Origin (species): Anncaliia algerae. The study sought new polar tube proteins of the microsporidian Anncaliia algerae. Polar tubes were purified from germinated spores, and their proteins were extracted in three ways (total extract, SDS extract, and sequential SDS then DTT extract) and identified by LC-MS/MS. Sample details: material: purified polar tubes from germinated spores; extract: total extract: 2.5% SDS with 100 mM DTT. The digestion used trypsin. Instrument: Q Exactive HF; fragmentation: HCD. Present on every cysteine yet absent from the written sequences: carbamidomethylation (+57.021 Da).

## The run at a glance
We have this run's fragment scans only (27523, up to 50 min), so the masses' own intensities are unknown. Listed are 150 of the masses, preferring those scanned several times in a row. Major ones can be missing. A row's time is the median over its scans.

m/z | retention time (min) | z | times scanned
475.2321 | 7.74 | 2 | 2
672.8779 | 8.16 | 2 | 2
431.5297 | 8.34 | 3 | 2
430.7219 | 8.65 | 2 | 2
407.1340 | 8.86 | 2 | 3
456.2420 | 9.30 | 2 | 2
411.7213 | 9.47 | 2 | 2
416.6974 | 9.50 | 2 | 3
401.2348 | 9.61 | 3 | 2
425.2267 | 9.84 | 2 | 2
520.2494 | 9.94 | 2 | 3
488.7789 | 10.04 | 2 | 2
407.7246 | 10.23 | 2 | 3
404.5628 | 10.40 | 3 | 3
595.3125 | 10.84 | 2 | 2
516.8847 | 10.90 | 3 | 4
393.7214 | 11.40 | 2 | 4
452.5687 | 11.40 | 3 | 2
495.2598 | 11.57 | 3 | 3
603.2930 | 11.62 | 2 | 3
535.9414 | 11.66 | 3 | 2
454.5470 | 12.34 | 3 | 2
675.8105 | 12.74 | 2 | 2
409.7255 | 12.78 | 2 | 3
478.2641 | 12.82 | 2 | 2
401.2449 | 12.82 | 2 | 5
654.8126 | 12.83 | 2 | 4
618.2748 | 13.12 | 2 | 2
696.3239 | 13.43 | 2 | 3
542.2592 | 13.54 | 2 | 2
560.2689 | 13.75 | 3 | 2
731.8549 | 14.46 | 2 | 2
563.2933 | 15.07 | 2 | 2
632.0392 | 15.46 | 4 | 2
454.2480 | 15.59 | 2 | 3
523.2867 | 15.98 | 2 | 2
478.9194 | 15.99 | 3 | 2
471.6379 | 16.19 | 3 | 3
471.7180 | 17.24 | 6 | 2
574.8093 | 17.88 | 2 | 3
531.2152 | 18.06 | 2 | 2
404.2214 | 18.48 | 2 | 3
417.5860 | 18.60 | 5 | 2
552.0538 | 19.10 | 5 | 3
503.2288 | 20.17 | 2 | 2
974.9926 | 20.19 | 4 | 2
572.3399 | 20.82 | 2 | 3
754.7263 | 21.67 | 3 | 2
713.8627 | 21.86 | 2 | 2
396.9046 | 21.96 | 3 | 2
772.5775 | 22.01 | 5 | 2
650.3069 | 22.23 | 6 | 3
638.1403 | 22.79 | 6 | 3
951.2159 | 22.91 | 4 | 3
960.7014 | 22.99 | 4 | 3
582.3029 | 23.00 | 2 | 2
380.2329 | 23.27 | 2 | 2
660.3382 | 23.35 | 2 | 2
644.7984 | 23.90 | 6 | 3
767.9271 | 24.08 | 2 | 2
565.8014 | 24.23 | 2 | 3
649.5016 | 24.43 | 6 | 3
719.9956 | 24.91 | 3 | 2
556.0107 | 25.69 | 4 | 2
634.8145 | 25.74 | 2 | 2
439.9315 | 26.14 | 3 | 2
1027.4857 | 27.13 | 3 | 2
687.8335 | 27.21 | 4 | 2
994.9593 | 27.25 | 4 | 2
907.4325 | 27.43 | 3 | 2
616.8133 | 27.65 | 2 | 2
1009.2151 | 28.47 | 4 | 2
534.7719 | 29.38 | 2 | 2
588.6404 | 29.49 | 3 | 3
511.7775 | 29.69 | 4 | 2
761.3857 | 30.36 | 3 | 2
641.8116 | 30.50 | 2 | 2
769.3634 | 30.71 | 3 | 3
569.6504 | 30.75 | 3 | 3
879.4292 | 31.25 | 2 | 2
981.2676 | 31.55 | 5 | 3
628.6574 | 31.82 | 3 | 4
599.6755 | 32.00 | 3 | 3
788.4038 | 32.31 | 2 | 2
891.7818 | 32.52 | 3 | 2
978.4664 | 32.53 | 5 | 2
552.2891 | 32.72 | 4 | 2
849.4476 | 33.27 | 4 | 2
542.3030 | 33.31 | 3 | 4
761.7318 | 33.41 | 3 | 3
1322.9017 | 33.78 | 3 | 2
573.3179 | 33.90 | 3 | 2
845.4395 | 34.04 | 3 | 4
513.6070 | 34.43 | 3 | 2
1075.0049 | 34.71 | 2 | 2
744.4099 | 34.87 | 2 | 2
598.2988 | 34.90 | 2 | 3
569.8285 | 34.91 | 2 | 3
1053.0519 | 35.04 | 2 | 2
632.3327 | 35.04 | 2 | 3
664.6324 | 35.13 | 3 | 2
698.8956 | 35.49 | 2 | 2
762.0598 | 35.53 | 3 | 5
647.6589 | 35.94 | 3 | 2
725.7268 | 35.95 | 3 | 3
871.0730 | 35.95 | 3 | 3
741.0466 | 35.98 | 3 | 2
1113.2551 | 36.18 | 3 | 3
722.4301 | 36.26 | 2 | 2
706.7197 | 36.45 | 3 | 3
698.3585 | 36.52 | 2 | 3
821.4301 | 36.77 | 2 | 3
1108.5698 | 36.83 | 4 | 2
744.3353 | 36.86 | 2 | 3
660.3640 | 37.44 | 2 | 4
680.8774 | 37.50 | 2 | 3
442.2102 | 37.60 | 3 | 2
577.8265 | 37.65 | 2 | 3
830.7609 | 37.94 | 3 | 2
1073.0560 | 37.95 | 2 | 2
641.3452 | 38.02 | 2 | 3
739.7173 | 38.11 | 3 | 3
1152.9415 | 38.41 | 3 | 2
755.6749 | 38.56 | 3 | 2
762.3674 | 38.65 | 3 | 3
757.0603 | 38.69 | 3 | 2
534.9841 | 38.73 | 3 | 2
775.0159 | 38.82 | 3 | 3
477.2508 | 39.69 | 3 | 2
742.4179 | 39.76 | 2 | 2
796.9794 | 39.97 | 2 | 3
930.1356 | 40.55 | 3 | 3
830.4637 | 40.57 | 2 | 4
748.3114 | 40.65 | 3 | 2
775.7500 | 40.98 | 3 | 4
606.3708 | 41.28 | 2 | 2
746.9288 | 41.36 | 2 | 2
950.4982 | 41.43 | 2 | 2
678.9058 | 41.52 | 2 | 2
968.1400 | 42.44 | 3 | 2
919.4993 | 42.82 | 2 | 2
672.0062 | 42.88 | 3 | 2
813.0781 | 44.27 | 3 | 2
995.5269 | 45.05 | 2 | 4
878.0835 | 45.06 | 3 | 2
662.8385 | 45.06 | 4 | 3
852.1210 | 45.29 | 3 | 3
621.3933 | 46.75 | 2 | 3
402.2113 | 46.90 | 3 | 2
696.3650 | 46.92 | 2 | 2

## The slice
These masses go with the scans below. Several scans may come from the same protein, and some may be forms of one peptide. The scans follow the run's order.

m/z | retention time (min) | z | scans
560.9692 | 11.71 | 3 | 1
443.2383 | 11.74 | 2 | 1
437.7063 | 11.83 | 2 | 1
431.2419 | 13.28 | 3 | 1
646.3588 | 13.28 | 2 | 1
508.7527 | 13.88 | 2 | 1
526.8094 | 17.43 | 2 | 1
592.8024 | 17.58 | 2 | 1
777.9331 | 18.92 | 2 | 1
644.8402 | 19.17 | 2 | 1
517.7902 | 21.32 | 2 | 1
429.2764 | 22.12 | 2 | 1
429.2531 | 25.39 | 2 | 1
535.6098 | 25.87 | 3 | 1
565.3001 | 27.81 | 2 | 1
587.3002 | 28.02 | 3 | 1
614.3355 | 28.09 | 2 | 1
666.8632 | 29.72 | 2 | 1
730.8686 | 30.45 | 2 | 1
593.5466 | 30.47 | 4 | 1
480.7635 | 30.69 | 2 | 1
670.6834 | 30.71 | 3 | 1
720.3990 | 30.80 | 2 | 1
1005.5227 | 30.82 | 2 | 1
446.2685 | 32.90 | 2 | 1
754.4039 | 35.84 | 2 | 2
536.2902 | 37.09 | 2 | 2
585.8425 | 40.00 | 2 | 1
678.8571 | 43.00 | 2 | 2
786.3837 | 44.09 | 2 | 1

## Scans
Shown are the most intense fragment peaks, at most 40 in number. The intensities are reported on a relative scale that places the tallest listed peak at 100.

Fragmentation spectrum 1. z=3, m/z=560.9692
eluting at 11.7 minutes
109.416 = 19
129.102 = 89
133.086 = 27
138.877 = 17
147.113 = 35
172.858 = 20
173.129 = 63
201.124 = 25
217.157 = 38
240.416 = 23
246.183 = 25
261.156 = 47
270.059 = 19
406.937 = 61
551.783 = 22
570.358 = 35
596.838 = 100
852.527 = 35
Explained peaks: 147.113 y1 +K | 261.156 y2 +N | 570.358 y5 +PVL | 852.527 y8 +GPK | 596.838 y11++ +PNE | 201.124 b2 +LS | 129.102 y1-H2O | 173.129 a2
Top hit: LSSSNPNEGPKPVLNK, probability 90%
Protein: 60S ribosomal protein L8 (H312_03262, A0A059EX71)

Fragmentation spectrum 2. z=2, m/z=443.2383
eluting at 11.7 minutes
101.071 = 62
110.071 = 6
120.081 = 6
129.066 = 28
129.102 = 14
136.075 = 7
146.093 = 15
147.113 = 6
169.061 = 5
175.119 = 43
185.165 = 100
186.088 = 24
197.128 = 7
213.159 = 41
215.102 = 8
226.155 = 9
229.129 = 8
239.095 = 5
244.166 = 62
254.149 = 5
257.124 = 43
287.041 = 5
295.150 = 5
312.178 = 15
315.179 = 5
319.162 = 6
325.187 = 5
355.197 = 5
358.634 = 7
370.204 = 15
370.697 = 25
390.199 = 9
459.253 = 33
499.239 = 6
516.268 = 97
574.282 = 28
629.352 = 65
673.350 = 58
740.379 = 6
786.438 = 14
Explained peaks: 175.119 y1 +R | 312.178 y2 +H | 516.268 y4 +GF | 629.352 y5 +L | 315.179 y5++ | 129.066 b2 +AG | 257.124 b3 +Q | 295.150 y2-NH3 | 499.239 y4-NH3 | 740.379 y6-NH3 | 370.697 y6-NH3++ | 101.071 a2 | 229.129 a3 | 186.088 int GQ | 110.071 H immonium | 120.081 F immonium
Top hit: AGQLGFHR, probability 99%
Protein: 60S ribosomal protein L3 (H312_03065, A0A059EXY0)

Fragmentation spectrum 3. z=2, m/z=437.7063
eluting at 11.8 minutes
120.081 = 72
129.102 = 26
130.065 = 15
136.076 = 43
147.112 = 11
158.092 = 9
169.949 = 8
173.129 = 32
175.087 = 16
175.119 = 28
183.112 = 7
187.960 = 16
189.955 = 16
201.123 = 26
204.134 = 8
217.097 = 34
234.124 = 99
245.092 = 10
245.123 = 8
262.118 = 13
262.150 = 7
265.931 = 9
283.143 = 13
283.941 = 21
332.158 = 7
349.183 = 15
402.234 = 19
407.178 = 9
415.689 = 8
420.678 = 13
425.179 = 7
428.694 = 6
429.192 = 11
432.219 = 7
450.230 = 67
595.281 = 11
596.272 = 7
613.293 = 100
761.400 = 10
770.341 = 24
Explained peaks: 175.119 y1 +R | 262.150 y2 +S | 349.183 y3 +S | 450.230 y4 +T | 613.293 y5 +Y | 262.118 b2 +NF | 425.179 b3 +Y | 158.092 y1-NH3 | 245.123 y2-NH3 | 332.158 y3-NH3 | 432.219 y4-H2O | 595.281 y5-H2O | 596.272 y5-NH3 | 245.092 b2-NH3 | 234.124 a2 | 428.694 precursor-H2O++ | 429.192 precursor-NH3++ | 120.081 F immonium | 136.076 Y immonium
Top hit: NFYTSSR, probability 99%
Protein: 60S ribosomal protein L3 (H312_03065, A0A059EXY0)

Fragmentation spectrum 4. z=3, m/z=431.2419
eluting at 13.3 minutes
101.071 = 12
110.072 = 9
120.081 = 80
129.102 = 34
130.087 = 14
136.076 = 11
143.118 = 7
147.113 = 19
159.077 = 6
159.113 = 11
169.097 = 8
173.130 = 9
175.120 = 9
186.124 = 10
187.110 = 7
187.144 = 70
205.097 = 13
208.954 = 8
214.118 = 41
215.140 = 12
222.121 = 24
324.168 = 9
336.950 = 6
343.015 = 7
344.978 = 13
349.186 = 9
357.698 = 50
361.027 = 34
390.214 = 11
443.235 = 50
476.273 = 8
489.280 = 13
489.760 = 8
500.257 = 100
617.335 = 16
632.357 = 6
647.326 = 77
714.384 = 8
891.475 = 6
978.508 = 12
Explained peaks: 147.113 y1 +K | 891.475 y8 | 978.508 y9 +S | 489.760 y9++ | 215.140 b2 +TI | 129.102 y1-H2O | 130.087 y1-NH3 | 187.144 a2
Top hit: TIVSADSTELKK, probability 90%
Protein: Large ribosomal subunit protein uL18 C-terminal eukaryotes domain-containing protein (H312_02061, A0A059F0M7)

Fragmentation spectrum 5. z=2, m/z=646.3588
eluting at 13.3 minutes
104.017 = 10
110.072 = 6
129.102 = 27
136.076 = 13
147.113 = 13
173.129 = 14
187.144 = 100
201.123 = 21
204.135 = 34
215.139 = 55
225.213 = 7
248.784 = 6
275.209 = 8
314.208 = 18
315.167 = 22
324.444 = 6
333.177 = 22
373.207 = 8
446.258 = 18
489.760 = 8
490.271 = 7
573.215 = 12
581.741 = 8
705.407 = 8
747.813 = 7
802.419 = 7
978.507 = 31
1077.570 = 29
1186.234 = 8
The same neutral mass as scan 4, in a different charge state and at about the same time. The peaks in common include that scan's b2, y1, y9 and y9++.
Explained peaks: 147.113 y1 +K | 275.209 y2 +K | 705.407 y6 | 978.507 y9 +SAD | 489.760 y9++ | 1077.570 y10 +V | 215.139 b2 +TI | 314.208 b3 +V | 129.102 y1-H2O | 802.419 y7-H2O | 187.144 a2
Top hit: TIVSADSTELKK, probability 90%
Protein: Large ribosomal subunit protein uL18 C-terminal eukaryotes domain-containing protein (H312_02061, A0A059F0M7)

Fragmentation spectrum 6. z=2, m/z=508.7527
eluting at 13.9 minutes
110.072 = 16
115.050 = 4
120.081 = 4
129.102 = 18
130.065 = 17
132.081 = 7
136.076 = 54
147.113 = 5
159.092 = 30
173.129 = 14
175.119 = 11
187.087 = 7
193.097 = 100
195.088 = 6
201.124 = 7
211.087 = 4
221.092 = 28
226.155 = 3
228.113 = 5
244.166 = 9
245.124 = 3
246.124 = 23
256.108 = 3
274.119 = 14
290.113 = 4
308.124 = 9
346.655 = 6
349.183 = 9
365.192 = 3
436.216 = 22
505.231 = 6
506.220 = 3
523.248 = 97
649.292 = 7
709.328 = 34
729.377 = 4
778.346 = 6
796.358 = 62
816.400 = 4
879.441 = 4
Explained peaks: 147.113 y1 +K | 244.166 y2 +P | 879.441 y8 | 195.088 b2 +HG | 129.102 y1-H2O | 226.155 y2-H2O | 110.072 H immonium | 120.081 F immonium
Top hit: HGSLAFCPK, probability 90%
Protein: 60S ribosomal protein L3 (H312_03065, A0A059EXY0)

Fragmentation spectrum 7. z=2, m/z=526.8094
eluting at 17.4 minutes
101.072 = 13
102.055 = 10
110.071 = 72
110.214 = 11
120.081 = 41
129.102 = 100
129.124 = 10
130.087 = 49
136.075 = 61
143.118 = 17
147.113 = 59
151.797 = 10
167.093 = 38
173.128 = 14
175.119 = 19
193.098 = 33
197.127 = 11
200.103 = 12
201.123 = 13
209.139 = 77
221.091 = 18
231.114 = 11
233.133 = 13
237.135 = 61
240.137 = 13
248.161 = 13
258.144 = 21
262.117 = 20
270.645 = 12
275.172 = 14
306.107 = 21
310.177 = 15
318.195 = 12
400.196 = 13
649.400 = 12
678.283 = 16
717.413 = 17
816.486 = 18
Explained peaks: 147.113 y1 +K | 275.172 y2 +Q | 717.413 y6 | 816.486 y7 +V | 237.135 b2 +HV | 649.400 b6 | 129.102 y1-H2O | 130.087 y1-NH3 | 258.144 y2-NH3 | 318.195 b3-H2O | 209.139 a2 | 173.128 int SL-CO | 201.123 int SL | 101.072 Q immonium | 102.055 E immonium | 110.071 H immonium
Top hit: HVVSLIEQK, probability 99%
Protein: 60S ribosomal protein L8 (H312_03262, A0A059EX71)

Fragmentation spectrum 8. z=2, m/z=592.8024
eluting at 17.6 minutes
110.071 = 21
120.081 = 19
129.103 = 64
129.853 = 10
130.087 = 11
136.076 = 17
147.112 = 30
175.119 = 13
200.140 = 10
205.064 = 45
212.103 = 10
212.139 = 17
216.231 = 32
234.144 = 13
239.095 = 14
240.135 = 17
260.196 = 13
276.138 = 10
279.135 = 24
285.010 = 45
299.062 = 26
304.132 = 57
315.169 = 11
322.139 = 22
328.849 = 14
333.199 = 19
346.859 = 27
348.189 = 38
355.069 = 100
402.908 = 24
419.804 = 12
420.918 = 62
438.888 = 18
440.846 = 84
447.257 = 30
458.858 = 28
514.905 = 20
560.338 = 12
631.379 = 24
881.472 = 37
Explained peaks: 147.112 y1 +K | 234.144 y2 +S | 348.189 y3 +N | 447.257 y4 +V | 560.338 y5 +I | 631.379 y6 +A | 881.472 y8 +SY | 205.064 b2 +M[Oxidation]G | 304.132 b3 +V | 129.103 y1-H2O | 130.087 y1-NH3 | 240.135 b3-CH4SO | 276.138 a3 | 322.139 int SYA | 136.076 Y immonium
Top hit: M[Oxidation]GVSYAIVNSK, probability 99%
Protein: 60S ribosomal protein L8 (H312_03262, A0A059EX71)

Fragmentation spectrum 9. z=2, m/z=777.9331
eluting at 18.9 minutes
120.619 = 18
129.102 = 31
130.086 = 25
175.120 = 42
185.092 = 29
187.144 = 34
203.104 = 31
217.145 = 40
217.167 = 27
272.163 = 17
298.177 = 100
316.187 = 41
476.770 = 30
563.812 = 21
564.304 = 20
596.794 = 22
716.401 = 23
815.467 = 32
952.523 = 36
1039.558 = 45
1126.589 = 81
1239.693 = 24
Explained peaks: 175.120 y1 +R | 716.401 y6 | 815.467 y7 +V | 952.523 y8 +H | 476.770 y8++ | 1039.558 y9 +S | 1126.589 y10 +S | 563.812 y10++ | 1239.693 y11 +I | 203.104 b2 +TT | 316.187 b3 +L | 185.092 b2-H2O | 298.177 b3-H2O
Top hit: TTLISSHVNQSVIR, probability 99%
Protein: 60S ribosomal protein L3 (H312_03065, A0A059EXY0)

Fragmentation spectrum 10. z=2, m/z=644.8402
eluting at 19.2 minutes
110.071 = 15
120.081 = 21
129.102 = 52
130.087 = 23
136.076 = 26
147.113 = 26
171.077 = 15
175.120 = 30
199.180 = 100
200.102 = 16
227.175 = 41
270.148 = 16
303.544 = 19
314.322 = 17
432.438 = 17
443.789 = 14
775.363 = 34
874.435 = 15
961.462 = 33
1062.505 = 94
Explained peaks: 175.120 y1 +R | 775.363 y6 | 874.435 y7 +V | 961.462 y8 +S | 1062.505 y9 +T | 227.175 b2 +II | 199.180 a2
Top hit: IITSVENEVER, probability 99%
Protein: Uncharacterized protein (H312_00474, A0A059F4G8)

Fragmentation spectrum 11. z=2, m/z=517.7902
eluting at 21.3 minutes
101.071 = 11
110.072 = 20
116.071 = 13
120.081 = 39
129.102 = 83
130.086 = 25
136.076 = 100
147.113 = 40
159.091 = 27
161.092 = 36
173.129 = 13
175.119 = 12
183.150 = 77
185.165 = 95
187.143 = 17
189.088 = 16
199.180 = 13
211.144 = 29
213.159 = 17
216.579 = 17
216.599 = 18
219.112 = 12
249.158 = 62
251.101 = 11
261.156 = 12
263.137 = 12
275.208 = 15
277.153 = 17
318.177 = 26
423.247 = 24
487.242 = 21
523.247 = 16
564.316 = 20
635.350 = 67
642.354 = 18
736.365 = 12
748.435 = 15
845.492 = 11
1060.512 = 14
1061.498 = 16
Explained peaks: 147.113 y1 +K | 261.156 y2 +N | 318.177 y3 +G | 564.316 y5 +FV | 635.350 y6 +A | 748.435 y7 +I | 845.492 y8 +P | 423.247 y8++ | 189.088 b2 +TS | 129.102 y1-H2O | 130.086 y1-NH3 | 161.092 a2 | 120.081 F immonium
Top hit: TSPIAFVGNK with an M+1 precursor, probability 99%
Protein: Uncharacterized protein (H312_03282, A0A059EWT3)

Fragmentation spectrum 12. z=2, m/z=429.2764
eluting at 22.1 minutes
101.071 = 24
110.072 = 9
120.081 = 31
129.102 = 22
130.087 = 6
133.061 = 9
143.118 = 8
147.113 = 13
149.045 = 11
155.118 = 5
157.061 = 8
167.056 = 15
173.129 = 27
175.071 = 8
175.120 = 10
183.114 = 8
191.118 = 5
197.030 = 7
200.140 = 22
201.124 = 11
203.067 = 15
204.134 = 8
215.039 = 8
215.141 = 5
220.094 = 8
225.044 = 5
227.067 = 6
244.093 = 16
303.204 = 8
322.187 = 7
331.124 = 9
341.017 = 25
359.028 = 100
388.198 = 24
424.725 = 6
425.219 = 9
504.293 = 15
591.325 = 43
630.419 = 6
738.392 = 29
Explained peaks: 147.113 y1 +K | 204.134 y2 +G | 303.204 y3 +V | 630.419 y6 +TII | 129.102 y1-H2O | 130.087 y1-NH3 | 200.140 a2
Top hit: NLTIIVGK, probability 90%
Protein: Leucine--tRNA ligase (H312_02407, A0A059EZ57)

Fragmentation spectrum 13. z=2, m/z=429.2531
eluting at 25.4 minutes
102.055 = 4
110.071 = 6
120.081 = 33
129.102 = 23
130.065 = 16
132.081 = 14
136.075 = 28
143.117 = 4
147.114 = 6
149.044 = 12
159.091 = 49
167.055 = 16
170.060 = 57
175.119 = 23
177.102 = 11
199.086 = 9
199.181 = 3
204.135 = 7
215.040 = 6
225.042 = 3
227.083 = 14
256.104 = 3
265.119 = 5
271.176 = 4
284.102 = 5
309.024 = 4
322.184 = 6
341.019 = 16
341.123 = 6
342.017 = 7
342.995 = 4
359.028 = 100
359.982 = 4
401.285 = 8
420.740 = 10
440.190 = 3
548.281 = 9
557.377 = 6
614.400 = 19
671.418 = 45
Explained peaks: 175.119 y1 +R | 401.285 y3 +LL | 557.377 y5 +GV | 614.400 y6 +G | 671.418 y7 +G | 271.176 y2-NH3 | 420.740 precursor-NH3++ | 159.091 W immonium
Top hit: WGGGVLLR, probability 99%
Protein: 60S ribosomal protein L8 (H312_03262, A0A059EX71)

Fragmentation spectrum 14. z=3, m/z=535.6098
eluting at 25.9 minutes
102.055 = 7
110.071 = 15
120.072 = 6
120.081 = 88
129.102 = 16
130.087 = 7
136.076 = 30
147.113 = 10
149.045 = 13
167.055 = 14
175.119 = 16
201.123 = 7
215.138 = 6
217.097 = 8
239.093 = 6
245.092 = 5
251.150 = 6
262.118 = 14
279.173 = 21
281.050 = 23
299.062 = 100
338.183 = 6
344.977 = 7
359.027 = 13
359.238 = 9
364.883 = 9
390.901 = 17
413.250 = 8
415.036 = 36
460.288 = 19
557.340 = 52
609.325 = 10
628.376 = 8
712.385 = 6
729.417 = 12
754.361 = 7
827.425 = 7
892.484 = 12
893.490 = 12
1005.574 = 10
Explained peaks: 147.113 y1 +K | 609.325 y5 | 413.250 b4 | 754.361 b7 +PED | 129.102 y1-H2O | 130.087 y1-NH3 | 102.055 E immonium | 136.076 Y immonium
Top hit: KGINPEDLEGIYEK, probability 75%
Protein: Large ribosomal subunit protein uL18 C-terminal eukaryotes domain-containing protein (H312_02061, A0A059F0M7), if the peptide is right
Another precursor seems to contribute: FNVTHLYTAPTAIR (3+, m/z 535.29): 175.119 y1 | 262.118 b2 | 359.238 y3 | 460.288 y4 | 557.340 y5 | 628.376 y6 | 892.484 y8 | 1005.574 y9

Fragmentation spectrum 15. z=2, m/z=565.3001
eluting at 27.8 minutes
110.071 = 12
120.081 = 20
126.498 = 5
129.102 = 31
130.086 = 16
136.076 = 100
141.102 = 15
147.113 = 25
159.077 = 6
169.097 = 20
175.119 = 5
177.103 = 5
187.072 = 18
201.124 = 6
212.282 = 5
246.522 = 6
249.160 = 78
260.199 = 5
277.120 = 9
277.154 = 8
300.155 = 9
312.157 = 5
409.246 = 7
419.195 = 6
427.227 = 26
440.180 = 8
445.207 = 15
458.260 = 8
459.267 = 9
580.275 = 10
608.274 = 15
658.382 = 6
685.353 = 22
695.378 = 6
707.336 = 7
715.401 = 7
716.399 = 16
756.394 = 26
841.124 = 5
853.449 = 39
Explained peaks: 147.113 y1 +K | 409.246 y3 +YV | 685.353 y5 +FE | 756.394 y6 +A | 853.449 y7 +P | 427.227 y7++ | 277.154 b2 +YI | 129.102 y1-H2O | 130.086 y1-NH3 | 249.160 a2 | 141.102 int PA-CO | 169.097 int PA | 277.120 int FE | 440.180 int FEY | 445.207 int PAFE | 608.274 int PAFEY | 707.336 int PAFEYV | 120.081 F immonium | 136.076 Y immonium
Top hit: YIPAFEYVK, probability 90%
Protein: Leucine--tRNA ligase (H312_02407, A0A059EZ57)

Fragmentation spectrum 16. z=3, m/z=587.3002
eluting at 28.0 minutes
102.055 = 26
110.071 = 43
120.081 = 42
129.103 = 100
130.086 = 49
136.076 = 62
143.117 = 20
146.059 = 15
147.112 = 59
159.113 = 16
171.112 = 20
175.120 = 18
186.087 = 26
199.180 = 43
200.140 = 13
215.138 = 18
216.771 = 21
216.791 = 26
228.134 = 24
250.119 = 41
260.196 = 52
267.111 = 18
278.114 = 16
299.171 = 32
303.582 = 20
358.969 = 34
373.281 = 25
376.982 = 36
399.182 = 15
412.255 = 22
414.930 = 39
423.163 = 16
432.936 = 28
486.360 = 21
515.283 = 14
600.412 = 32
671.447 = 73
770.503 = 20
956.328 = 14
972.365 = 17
Explained peaks: 147.112 y1 +K | 260.196 y2 +L | 373.281 y3 +I | 486.360 y4 +I | 600.412 y5 +N | 671.447 y6 +A | 770.503 y7 +V | 278.114 b2 +NY | 129.103 y1-H2O | 130.086 y1-NH3 | 972.365 b8-H2O | 250.119 a2 | 143.117 int VA-CO | 171.112 int VA | 186.087 int AN | 200.140 int NI-CO | 228.134 int NI | 299.171 int ANI | 412.255 int ANII | 102.055 E immonium | 110.071 H immonium | 136.076 Y immonium
Top hit: NYEHTEESVANIILK, probability 99%
Protein: Uncharacterized protein (H312_00474, A0A059F4G8)

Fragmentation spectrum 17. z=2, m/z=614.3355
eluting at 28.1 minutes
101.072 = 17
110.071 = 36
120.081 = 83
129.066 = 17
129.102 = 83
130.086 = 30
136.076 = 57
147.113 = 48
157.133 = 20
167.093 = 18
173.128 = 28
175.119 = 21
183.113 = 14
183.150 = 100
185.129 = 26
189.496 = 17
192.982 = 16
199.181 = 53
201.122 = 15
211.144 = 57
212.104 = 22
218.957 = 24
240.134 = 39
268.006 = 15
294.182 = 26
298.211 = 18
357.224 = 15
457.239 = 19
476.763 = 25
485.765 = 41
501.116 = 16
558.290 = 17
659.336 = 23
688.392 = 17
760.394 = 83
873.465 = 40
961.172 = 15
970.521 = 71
Explained peaks: 147.113 y1 +K | 294.182 y2 +F | 457.239 y3 +Y | 558.290 y4 +T | 659.336 y5 +T | 760.394 y6 +T | 873.465 y7 +L | 970.521 y8 +P | 485.765 y8++ | 129.102 y1-H2O | 130.086 y1-NH3 | 476.763 y8-H2O++ | 240.134 b3-H2O | 173.128 int SL-CO | 183.113 int SL-H2O | 183.150 int LP-CO | 201.122 int SL | 211.144 int LP | 120.081 F immonium | 136.076 Y immonium
Top hit: GSLPLTTTYFK, probability 99%
Protein: Uncharacterized protein (H312_00474, A0A059F4G8)

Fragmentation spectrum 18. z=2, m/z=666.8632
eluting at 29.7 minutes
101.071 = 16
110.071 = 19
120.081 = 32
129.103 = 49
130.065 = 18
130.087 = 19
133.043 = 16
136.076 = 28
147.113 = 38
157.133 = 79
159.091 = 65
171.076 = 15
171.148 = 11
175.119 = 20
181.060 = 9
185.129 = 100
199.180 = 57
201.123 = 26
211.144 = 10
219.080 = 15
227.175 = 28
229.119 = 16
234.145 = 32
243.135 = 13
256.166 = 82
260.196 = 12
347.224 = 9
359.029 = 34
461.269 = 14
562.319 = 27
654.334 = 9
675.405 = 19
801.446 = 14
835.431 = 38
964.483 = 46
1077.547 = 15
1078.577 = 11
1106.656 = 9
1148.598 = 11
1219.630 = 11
Explained peaks: 147.113 y1 +K | 234.145 y2 +S | 347.224 y3 +I | 461.269 y4 +N | 562.319 y5 +T | 675.405 y6 +L | 835.431 y7 +C | 964.483 y8 +E | 1077.547 y9 +L | 1148.598 y10 +A | 1219.630 y11 +A | 185.129 b2 +IA | 256.166 b3 +A | 129.103 y1-H2O | 130.087 y1-NH3 | 157.133 a2 | 201.123 int IS | 243.135 int LE | 133.043 C(cam) immonium
Top hit: IAALECLTNISK, probability 99%
Protein: Clathrin/coatomer adaptor adaptin-like N-terminal domain-containing protein (H312_00495, A0A059F417)

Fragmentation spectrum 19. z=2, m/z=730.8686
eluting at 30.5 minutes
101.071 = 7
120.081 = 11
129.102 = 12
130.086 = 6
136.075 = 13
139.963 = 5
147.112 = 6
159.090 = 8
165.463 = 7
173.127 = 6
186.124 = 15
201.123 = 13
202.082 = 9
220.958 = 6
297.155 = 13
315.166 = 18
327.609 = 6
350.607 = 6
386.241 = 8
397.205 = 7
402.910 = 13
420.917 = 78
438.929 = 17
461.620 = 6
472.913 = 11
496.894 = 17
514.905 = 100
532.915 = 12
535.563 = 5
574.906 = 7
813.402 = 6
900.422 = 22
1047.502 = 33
Explained peaks: 147.112 y1 +K | 397.205 y3 +SY | 813.402 y7 | 900.422 y8 +S | 1047.502 y9 +F | 201.123 b2 +IS | 315.166 b3 +N | 129.102 y1-H2O | 130.086 y1-NH3 | 297.155 b3-H2O | 173.127 a2 | 120.081 F immonium | 136.075 Y immonium
Top hit: ISNVFSTLSDSYK, probability 99%
Protein: Clathrin/coatomer adaptor adaptin-like N-terminal domain-containing protein (H312_00495, A0A059F417)

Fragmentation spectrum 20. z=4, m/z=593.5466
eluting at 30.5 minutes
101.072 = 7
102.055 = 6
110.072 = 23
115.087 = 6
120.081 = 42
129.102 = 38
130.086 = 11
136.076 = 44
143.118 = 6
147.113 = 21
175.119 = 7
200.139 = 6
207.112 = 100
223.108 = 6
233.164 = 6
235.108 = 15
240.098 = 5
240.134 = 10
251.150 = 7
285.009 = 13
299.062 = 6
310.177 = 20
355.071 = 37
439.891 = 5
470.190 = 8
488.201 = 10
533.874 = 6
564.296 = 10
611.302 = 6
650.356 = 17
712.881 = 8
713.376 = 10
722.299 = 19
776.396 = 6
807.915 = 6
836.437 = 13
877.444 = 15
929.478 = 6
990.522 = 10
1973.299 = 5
Explained peaks: 147.113 y1 +K | 310.177 y2 +Y | 776.396 y6 | 877.444 y7 +T | 990.522 y8 +L | 564.296 y9++ +H | 712.881 y12++ +SPI | 235.108 b2 +SF | 722.299 b6 | 129.102 y1-H2O | 130.086 y1-NH3 | 207.112 a2 | 251.150 int IH | 488.201 int EKDD | 101.072 Q immonium | 102.055 E immonium | 110.072 H immonium | 120.081 F immonium | 136.076 Y immonium | 713.376 y12++ isotope
Top hit: SFEKDDPQSPIHLTGFYVYK, probability 90%
Protein: 60S ribosomal protein L3 (H312_03065, A0A059EXY0)

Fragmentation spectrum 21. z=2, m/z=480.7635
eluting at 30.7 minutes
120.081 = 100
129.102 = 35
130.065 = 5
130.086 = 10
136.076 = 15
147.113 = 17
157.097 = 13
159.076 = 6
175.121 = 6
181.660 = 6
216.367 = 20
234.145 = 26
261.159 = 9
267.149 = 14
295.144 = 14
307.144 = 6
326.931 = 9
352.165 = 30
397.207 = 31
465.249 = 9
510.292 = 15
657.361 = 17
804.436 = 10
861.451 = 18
Explained peaks: 147.113 y1 +K | 234.145 y2 +S | 397.207 y3 +Y | 510.292 y4 +L | 657.361 y5 +F | 804.436 y6 +F | 861.451 y7 +G | 157.097 b2 +VG | 130.086 y1-NH3 | 129.102 a2 | 261.159 int FL | 267.149 int FF-CO | 295.144 int FF | 352.165 int GFF | 465.249 int GFFL | 120.081 F immonium | 136.076 Y immonium
Top hit: VGFFLYSK, probability 99%
Protein: Clathrin/coatomer adaptor adaptin-like N-terminal domain-containing protein (H312_00495, A0A059F417)

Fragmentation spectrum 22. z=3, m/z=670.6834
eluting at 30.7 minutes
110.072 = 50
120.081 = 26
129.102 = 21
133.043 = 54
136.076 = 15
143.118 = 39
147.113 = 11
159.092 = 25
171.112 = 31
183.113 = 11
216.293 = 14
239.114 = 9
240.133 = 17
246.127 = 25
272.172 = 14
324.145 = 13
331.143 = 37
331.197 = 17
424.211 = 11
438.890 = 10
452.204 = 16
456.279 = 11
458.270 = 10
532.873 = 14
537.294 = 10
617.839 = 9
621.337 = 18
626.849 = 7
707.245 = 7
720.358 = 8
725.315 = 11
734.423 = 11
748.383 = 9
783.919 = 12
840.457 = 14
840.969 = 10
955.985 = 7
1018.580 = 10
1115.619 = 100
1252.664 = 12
Explained peaks: 272.172 y2 +PR | 458.270 y4 +SV | 621.337 y5 +Y | 734.423 y6 +L | 1018.580 y9 +ANV | 1115.619 y10 +P | 1252.664 y11 +H | 626.849 y11++ | 783.919 y14++ +GAW | 840.457 y15++ +I | 955.985 y17++ +AC | 171.112 b2 +VA | 331.143 b3 +C | 617.839 y11-H2O++ | 143.118 a2 | 324.145 int WH | 452.204 int GAWH | 110.072 H immonium | 133.043 C(cam) immonium | 136.076 Y immonium | 159.092 W immonium
Top hit: VACIGAWHPANVLYSVPR, probability 99%
Protein: 60S ribosomal protein L3 (H312_03065, A0A059EXY0)

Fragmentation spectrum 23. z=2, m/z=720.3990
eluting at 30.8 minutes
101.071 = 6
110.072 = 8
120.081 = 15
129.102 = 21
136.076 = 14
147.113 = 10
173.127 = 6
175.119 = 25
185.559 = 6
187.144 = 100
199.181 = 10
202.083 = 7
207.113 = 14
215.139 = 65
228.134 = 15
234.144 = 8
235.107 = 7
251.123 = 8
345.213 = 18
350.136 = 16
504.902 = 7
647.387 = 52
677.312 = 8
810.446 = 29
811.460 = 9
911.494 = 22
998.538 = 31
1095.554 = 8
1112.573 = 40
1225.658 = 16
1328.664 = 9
Explained peaks: 175.119 y1 +R | 647.387 y5 | 810.446 y6 +Y | 911.494 y7 +T | 998.538 y8 +S | 1112.573 y9 +N | 1225.658 y10 +L | 215.139 b2 +TL | 1095.554 y9-NH3 | 187.144 a2 | 202.083 int NS | 228.134 int LN | 136.076 Y immonium
Top hit: TLLNSTYPVYLR, probability 99%
Protein: Leucine--tRNA ligase (H312_02407, A0A059EZ57)

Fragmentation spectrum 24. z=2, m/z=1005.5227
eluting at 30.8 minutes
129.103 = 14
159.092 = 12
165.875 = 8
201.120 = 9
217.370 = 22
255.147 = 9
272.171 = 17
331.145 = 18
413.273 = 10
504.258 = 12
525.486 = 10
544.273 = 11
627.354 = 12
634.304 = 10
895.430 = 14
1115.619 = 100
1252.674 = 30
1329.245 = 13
Same neutral mass as scan 22, in a different charge state and at about the same time. Shared peaks include scan 22's b3, y2, y10 and y11.
Explained peaks: 272.171 y2 +PR | 1115.619 y10 | 1252.674 y11 +H | 331.145 b3 +VAC | 895.430 b8 | 255.147 y2-NH3 | 159.092 W immonium
Top hit: VACIGAWHPANVLYSVPR, probability 60%
Protein: 60S ribosomal protein L3 (H312_03065, A0A059EXY0), if the peptide is right

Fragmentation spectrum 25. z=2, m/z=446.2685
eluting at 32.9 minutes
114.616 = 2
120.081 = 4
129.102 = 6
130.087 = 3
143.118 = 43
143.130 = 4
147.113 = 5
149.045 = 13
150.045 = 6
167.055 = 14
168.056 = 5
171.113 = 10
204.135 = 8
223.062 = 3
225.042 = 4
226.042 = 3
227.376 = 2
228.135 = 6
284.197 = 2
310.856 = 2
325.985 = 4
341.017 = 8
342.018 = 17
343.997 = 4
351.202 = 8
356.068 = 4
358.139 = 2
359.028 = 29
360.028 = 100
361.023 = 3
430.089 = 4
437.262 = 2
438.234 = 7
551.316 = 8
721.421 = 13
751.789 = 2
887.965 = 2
Explained peaks: 147.113 y1 +K | 204.135 y2 +G | 351.202 y3 +F | 438.234 y4 +S | 551.316 y5 +L | 721.421 y7 +GL | 171.113 b2 +GL | 228.135 b3 +G | 129.102 y1-H2O | 130.087 y1-NH3 | 143.118 a2 | 437.262 precursor-H2O++ | 284.197 int LGL | 120.081 F immonium
Top hit: GLGLLSFGK, probability 99%
Protein: Leucine--tRNA ligase (H312_02407, A0A059EZ57)

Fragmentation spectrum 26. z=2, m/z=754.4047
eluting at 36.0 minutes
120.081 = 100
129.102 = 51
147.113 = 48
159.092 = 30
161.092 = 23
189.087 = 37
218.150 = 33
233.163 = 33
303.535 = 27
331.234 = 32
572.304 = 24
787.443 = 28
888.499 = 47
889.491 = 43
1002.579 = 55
Explained peaks: 147.113 y1 +K | 218.150 y2 +A | 331.234 y3 +L | 787.443 y7 | 888.499 y8 +T | 189.087 b2 +ST | 129.102 y1-H2O | 161.092 a2 | 120.081 F immonium
Top hit: STGNFLTIDEVLAK, probability 90%
Protein: Leucine--tRNA ligase (H312_02407, A0A059EZ57)

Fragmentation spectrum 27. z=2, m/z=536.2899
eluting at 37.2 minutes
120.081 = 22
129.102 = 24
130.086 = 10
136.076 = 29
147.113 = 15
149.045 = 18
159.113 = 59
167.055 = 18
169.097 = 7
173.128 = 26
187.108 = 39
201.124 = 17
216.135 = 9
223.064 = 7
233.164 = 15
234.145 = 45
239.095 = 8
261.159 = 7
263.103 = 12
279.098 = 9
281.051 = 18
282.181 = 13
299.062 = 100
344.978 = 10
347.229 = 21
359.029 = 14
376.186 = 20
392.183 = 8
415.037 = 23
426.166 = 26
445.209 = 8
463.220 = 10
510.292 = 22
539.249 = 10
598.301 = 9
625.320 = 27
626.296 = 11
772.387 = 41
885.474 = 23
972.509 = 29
Explained peaks: none
Top hit: not identified

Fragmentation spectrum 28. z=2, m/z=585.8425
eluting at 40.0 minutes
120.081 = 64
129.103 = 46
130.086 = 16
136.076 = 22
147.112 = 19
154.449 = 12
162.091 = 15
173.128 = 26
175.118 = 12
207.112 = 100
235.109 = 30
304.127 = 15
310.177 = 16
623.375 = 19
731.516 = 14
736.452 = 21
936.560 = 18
Explained peaks: 147.112 y1 +K | 310.177 y2 +Y | 623.375 y5 +SLI | 736.452 y6 +I | 936.560 y8 +SI | 235.109 b2 +SF | 129.103 y1-H2O | 130.086 y1-NH3 | 304.127 b3-H2O | 207.112 a2 | 120.081 F immonium | 136.076 Y immonium
Top hit: SFSIISLIYK, probability 99%
Protein: Uncharacterized protein (H312_00474, A0A059F4G8)

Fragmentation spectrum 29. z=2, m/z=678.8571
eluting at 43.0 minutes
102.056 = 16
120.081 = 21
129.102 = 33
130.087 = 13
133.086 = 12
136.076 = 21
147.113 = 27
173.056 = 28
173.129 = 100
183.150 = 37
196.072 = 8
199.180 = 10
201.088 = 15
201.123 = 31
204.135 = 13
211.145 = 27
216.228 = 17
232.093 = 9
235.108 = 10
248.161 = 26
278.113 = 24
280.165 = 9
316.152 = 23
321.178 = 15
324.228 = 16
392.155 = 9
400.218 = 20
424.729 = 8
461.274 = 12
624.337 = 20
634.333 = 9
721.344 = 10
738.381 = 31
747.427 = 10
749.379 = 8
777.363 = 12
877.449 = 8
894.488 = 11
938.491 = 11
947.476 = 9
Explained peaks: 147.113 y1 +K | 321.178 y3 +SS | 747.427 y7 | 894.488 y8 +F | 201.123 b2 +SL | 316.152 b3 +D | 129.102 y1-H2O | 130.087 y1-NH3 | 173.129 a2 | 102.056 E immonium | 120.081 F immonium
Top hit: SLDFFLEAISSK, probability 99%
Protein: Uncharacterized protein (H312_00474, A0A059F4G8)

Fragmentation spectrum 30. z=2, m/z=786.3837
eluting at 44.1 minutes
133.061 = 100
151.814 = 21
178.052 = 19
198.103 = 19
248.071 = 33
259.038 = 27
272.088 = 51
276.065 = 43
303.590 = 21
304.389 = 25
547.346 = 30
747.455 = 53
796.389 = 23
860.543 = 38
Explained peaks: 547.346 y5 | 747.455 y7 +SI | 860.543 y8 +L | 276.065 b2 +DC | 248.071 a2
Top hit: DCSDSFLSISSLLK, probability 90%
Protein: Clathrin/coatomer adaptor adaptin-like N-terminal domain-containing protein (H312_00495, A0A059F417)

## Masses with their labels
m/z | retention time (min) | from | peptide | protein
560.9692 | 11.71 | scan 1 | LSSSNPNEGPKPVLNK | 60S ribosomal protein L8 (A0A059EX71)
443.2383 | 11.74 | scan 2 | AGQLGFHR | 60S ribosomal protein L3 (A0A059EXY0)
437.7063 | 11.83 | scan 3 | NFYTSSR | 60S ribosomal protein L3 (A0A059EXY0)
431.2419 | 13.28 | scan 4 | TIVSADSTELKK | Large ribosomal subunit protein uL18 C-terminal eukaryotes domain-containing protein (A0A059F0M7)
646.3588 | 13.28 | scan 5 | TIVSADSTELKK | Large ribosomal subunit protein uL18 C-terminal eukaryotes domain-containing protein (A0A059F0M7)
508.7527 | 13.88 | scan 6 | HGSLAFCPK | 60S ribosomal protein L3 (A0A059EXY0)
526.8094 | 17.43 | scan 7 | HVVSLIEQK | 60S ribosomal protein L8 (A0A059EX71)
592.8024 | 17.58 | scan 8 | M[Oxidation]GVSYAIVNSK | 60S ribosomal protein L8 (A0A059EX71)
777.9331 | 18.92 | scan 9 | TTLISSHVNQSVIR | 60S ribosomal protein L3 (A0A059EXY0)
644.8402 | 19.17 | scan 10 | IITSVENEVER | Uncharacterized protein (A0A059F4G8)
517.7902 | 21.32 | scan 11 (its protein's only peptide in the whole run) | TSPIAFVGNK with an M+1 precursor | Uncharacterized protein (A0A059EWT3) (rests on one peptide)
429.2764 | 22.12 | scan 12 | NLTIIVGK | Leucine--tRNA ligase (A0A059EZ57)
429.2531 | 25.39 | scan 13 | WGGGVLLR | 60S ribosomal protein L8 (A0A059EX71)
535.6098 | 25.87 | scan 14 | KGINPEDLEGIYEK (uncertain) | Large ribosomal subunit protein uL18 C-terminal eukaryotes domain-containing protein (A0A059F0M7), if the peptide is right
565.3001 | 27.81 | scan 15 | YIPAFEYVK | Leucine--tRNA ligase (A0A059EZ57)
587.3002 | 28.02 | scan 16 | NYEHTEESVANIILK | Uncharacterized protein (A0A059F4G8)
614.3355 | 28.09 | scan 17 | GSLPLTTTYFK | Uncharacterized protein (A0A059F4G8)
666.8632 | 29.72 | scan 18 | IAALECLTNISK | Clathrin/coatomer adaptor adaptin-like N-terminal domain-containing protein (A0A059F417)
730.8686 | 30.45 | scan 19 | ISNVFSTLSDSYK | Clathrin/coatomer adaptor adaptin-like N-terminal domain-containing protein (A0A059F417)
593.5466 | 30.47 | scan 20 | SFEKDDPQSPIHLTGFYVYK | 60S ribosomal protein L3 (A0A059EXY0)
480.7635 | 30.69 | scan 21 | VGFFLYSK | Clathrin/coatomer adaptor adaptin-like N-terminal domain-containing protein (A0A059F417)
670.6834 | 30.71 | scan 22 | VACIGAWHPANVLYSVPR | 60S ribosomal protein L3 (A0A059EXY0)
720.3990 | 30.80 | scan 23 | TLLNSTYPVYLR | Leucine--tRNA ligase (A0A059EZ57)
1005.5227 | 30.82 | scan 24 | VACIGAWHPANVLYSVPR (uncertain) | 60S ribosomal protein L3 (A0A059EXY0), if the peptide is right
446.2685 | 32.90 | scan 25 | GLGLLSFGK | Leucine--tRNA ligase (A0A059EZ57)
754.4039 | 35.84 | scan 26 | STGNFLTIDEVLAK | Leucine--tRNA ligase (A0A059EZ57)
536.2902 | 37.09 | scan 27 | no label | -
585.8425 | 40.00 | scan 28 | SFSIISLIYK | Uncharacterized protein (A0A059F4G8)
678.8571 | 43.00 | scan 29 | SLDFFLEAISSK | Uncharacterized protein (A0A059F4G8)
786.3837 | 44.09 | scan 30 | DCSDSFLSISSLLK | Clathrin/coatomer adaptor adaptin-like N-terminal domain-containing protein (A0A059F417)

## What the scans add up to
- Scans 1, 7, 8 and 13: 4 peptides of 60S ribosomal protein L8 (H312_03262, A0A059EX71). These scans cover residues 85-100, 105-113, 140-150 and 200-207 of its 212 residues.
- Scans 2, 3, 6, 9, 20 and 22: 6 peptides of 60S ribosomal protein L3 (H312_03065, A0A059EXY0). These scans cover residues 11-19, 31-50, 103-116, 121-127 and 247-272 of its 381 residues. Scan 24 may belong here too.
- Scans 10, 16, 17, 28 and 29: 5 peptides of Uncharacterized protein (H312_00474, A0A059F4G8). These scans cover residues 16-26, 207-218, 371-381, 434-448 and 502-511 of its 749 residues.
- Scans 12, 15, 23, 25 and 26: 5 peptides of Leucine--tRNA ligase (H312_02407, A0A059EZ57). These scans cover residues 19-27, 357-368, 415-428, 588-596 and 610-617 of its 729 residues.
- Scans 18, 19, 21 and 30: 4 peptides of Clathrin/coatomer adaptor adaptin-like N-terminal domain-containing protein (H312_00495, A0A059F417). These scans cover residues 88-101, 209-216, 336-348 and 466-477 of its 766 residues.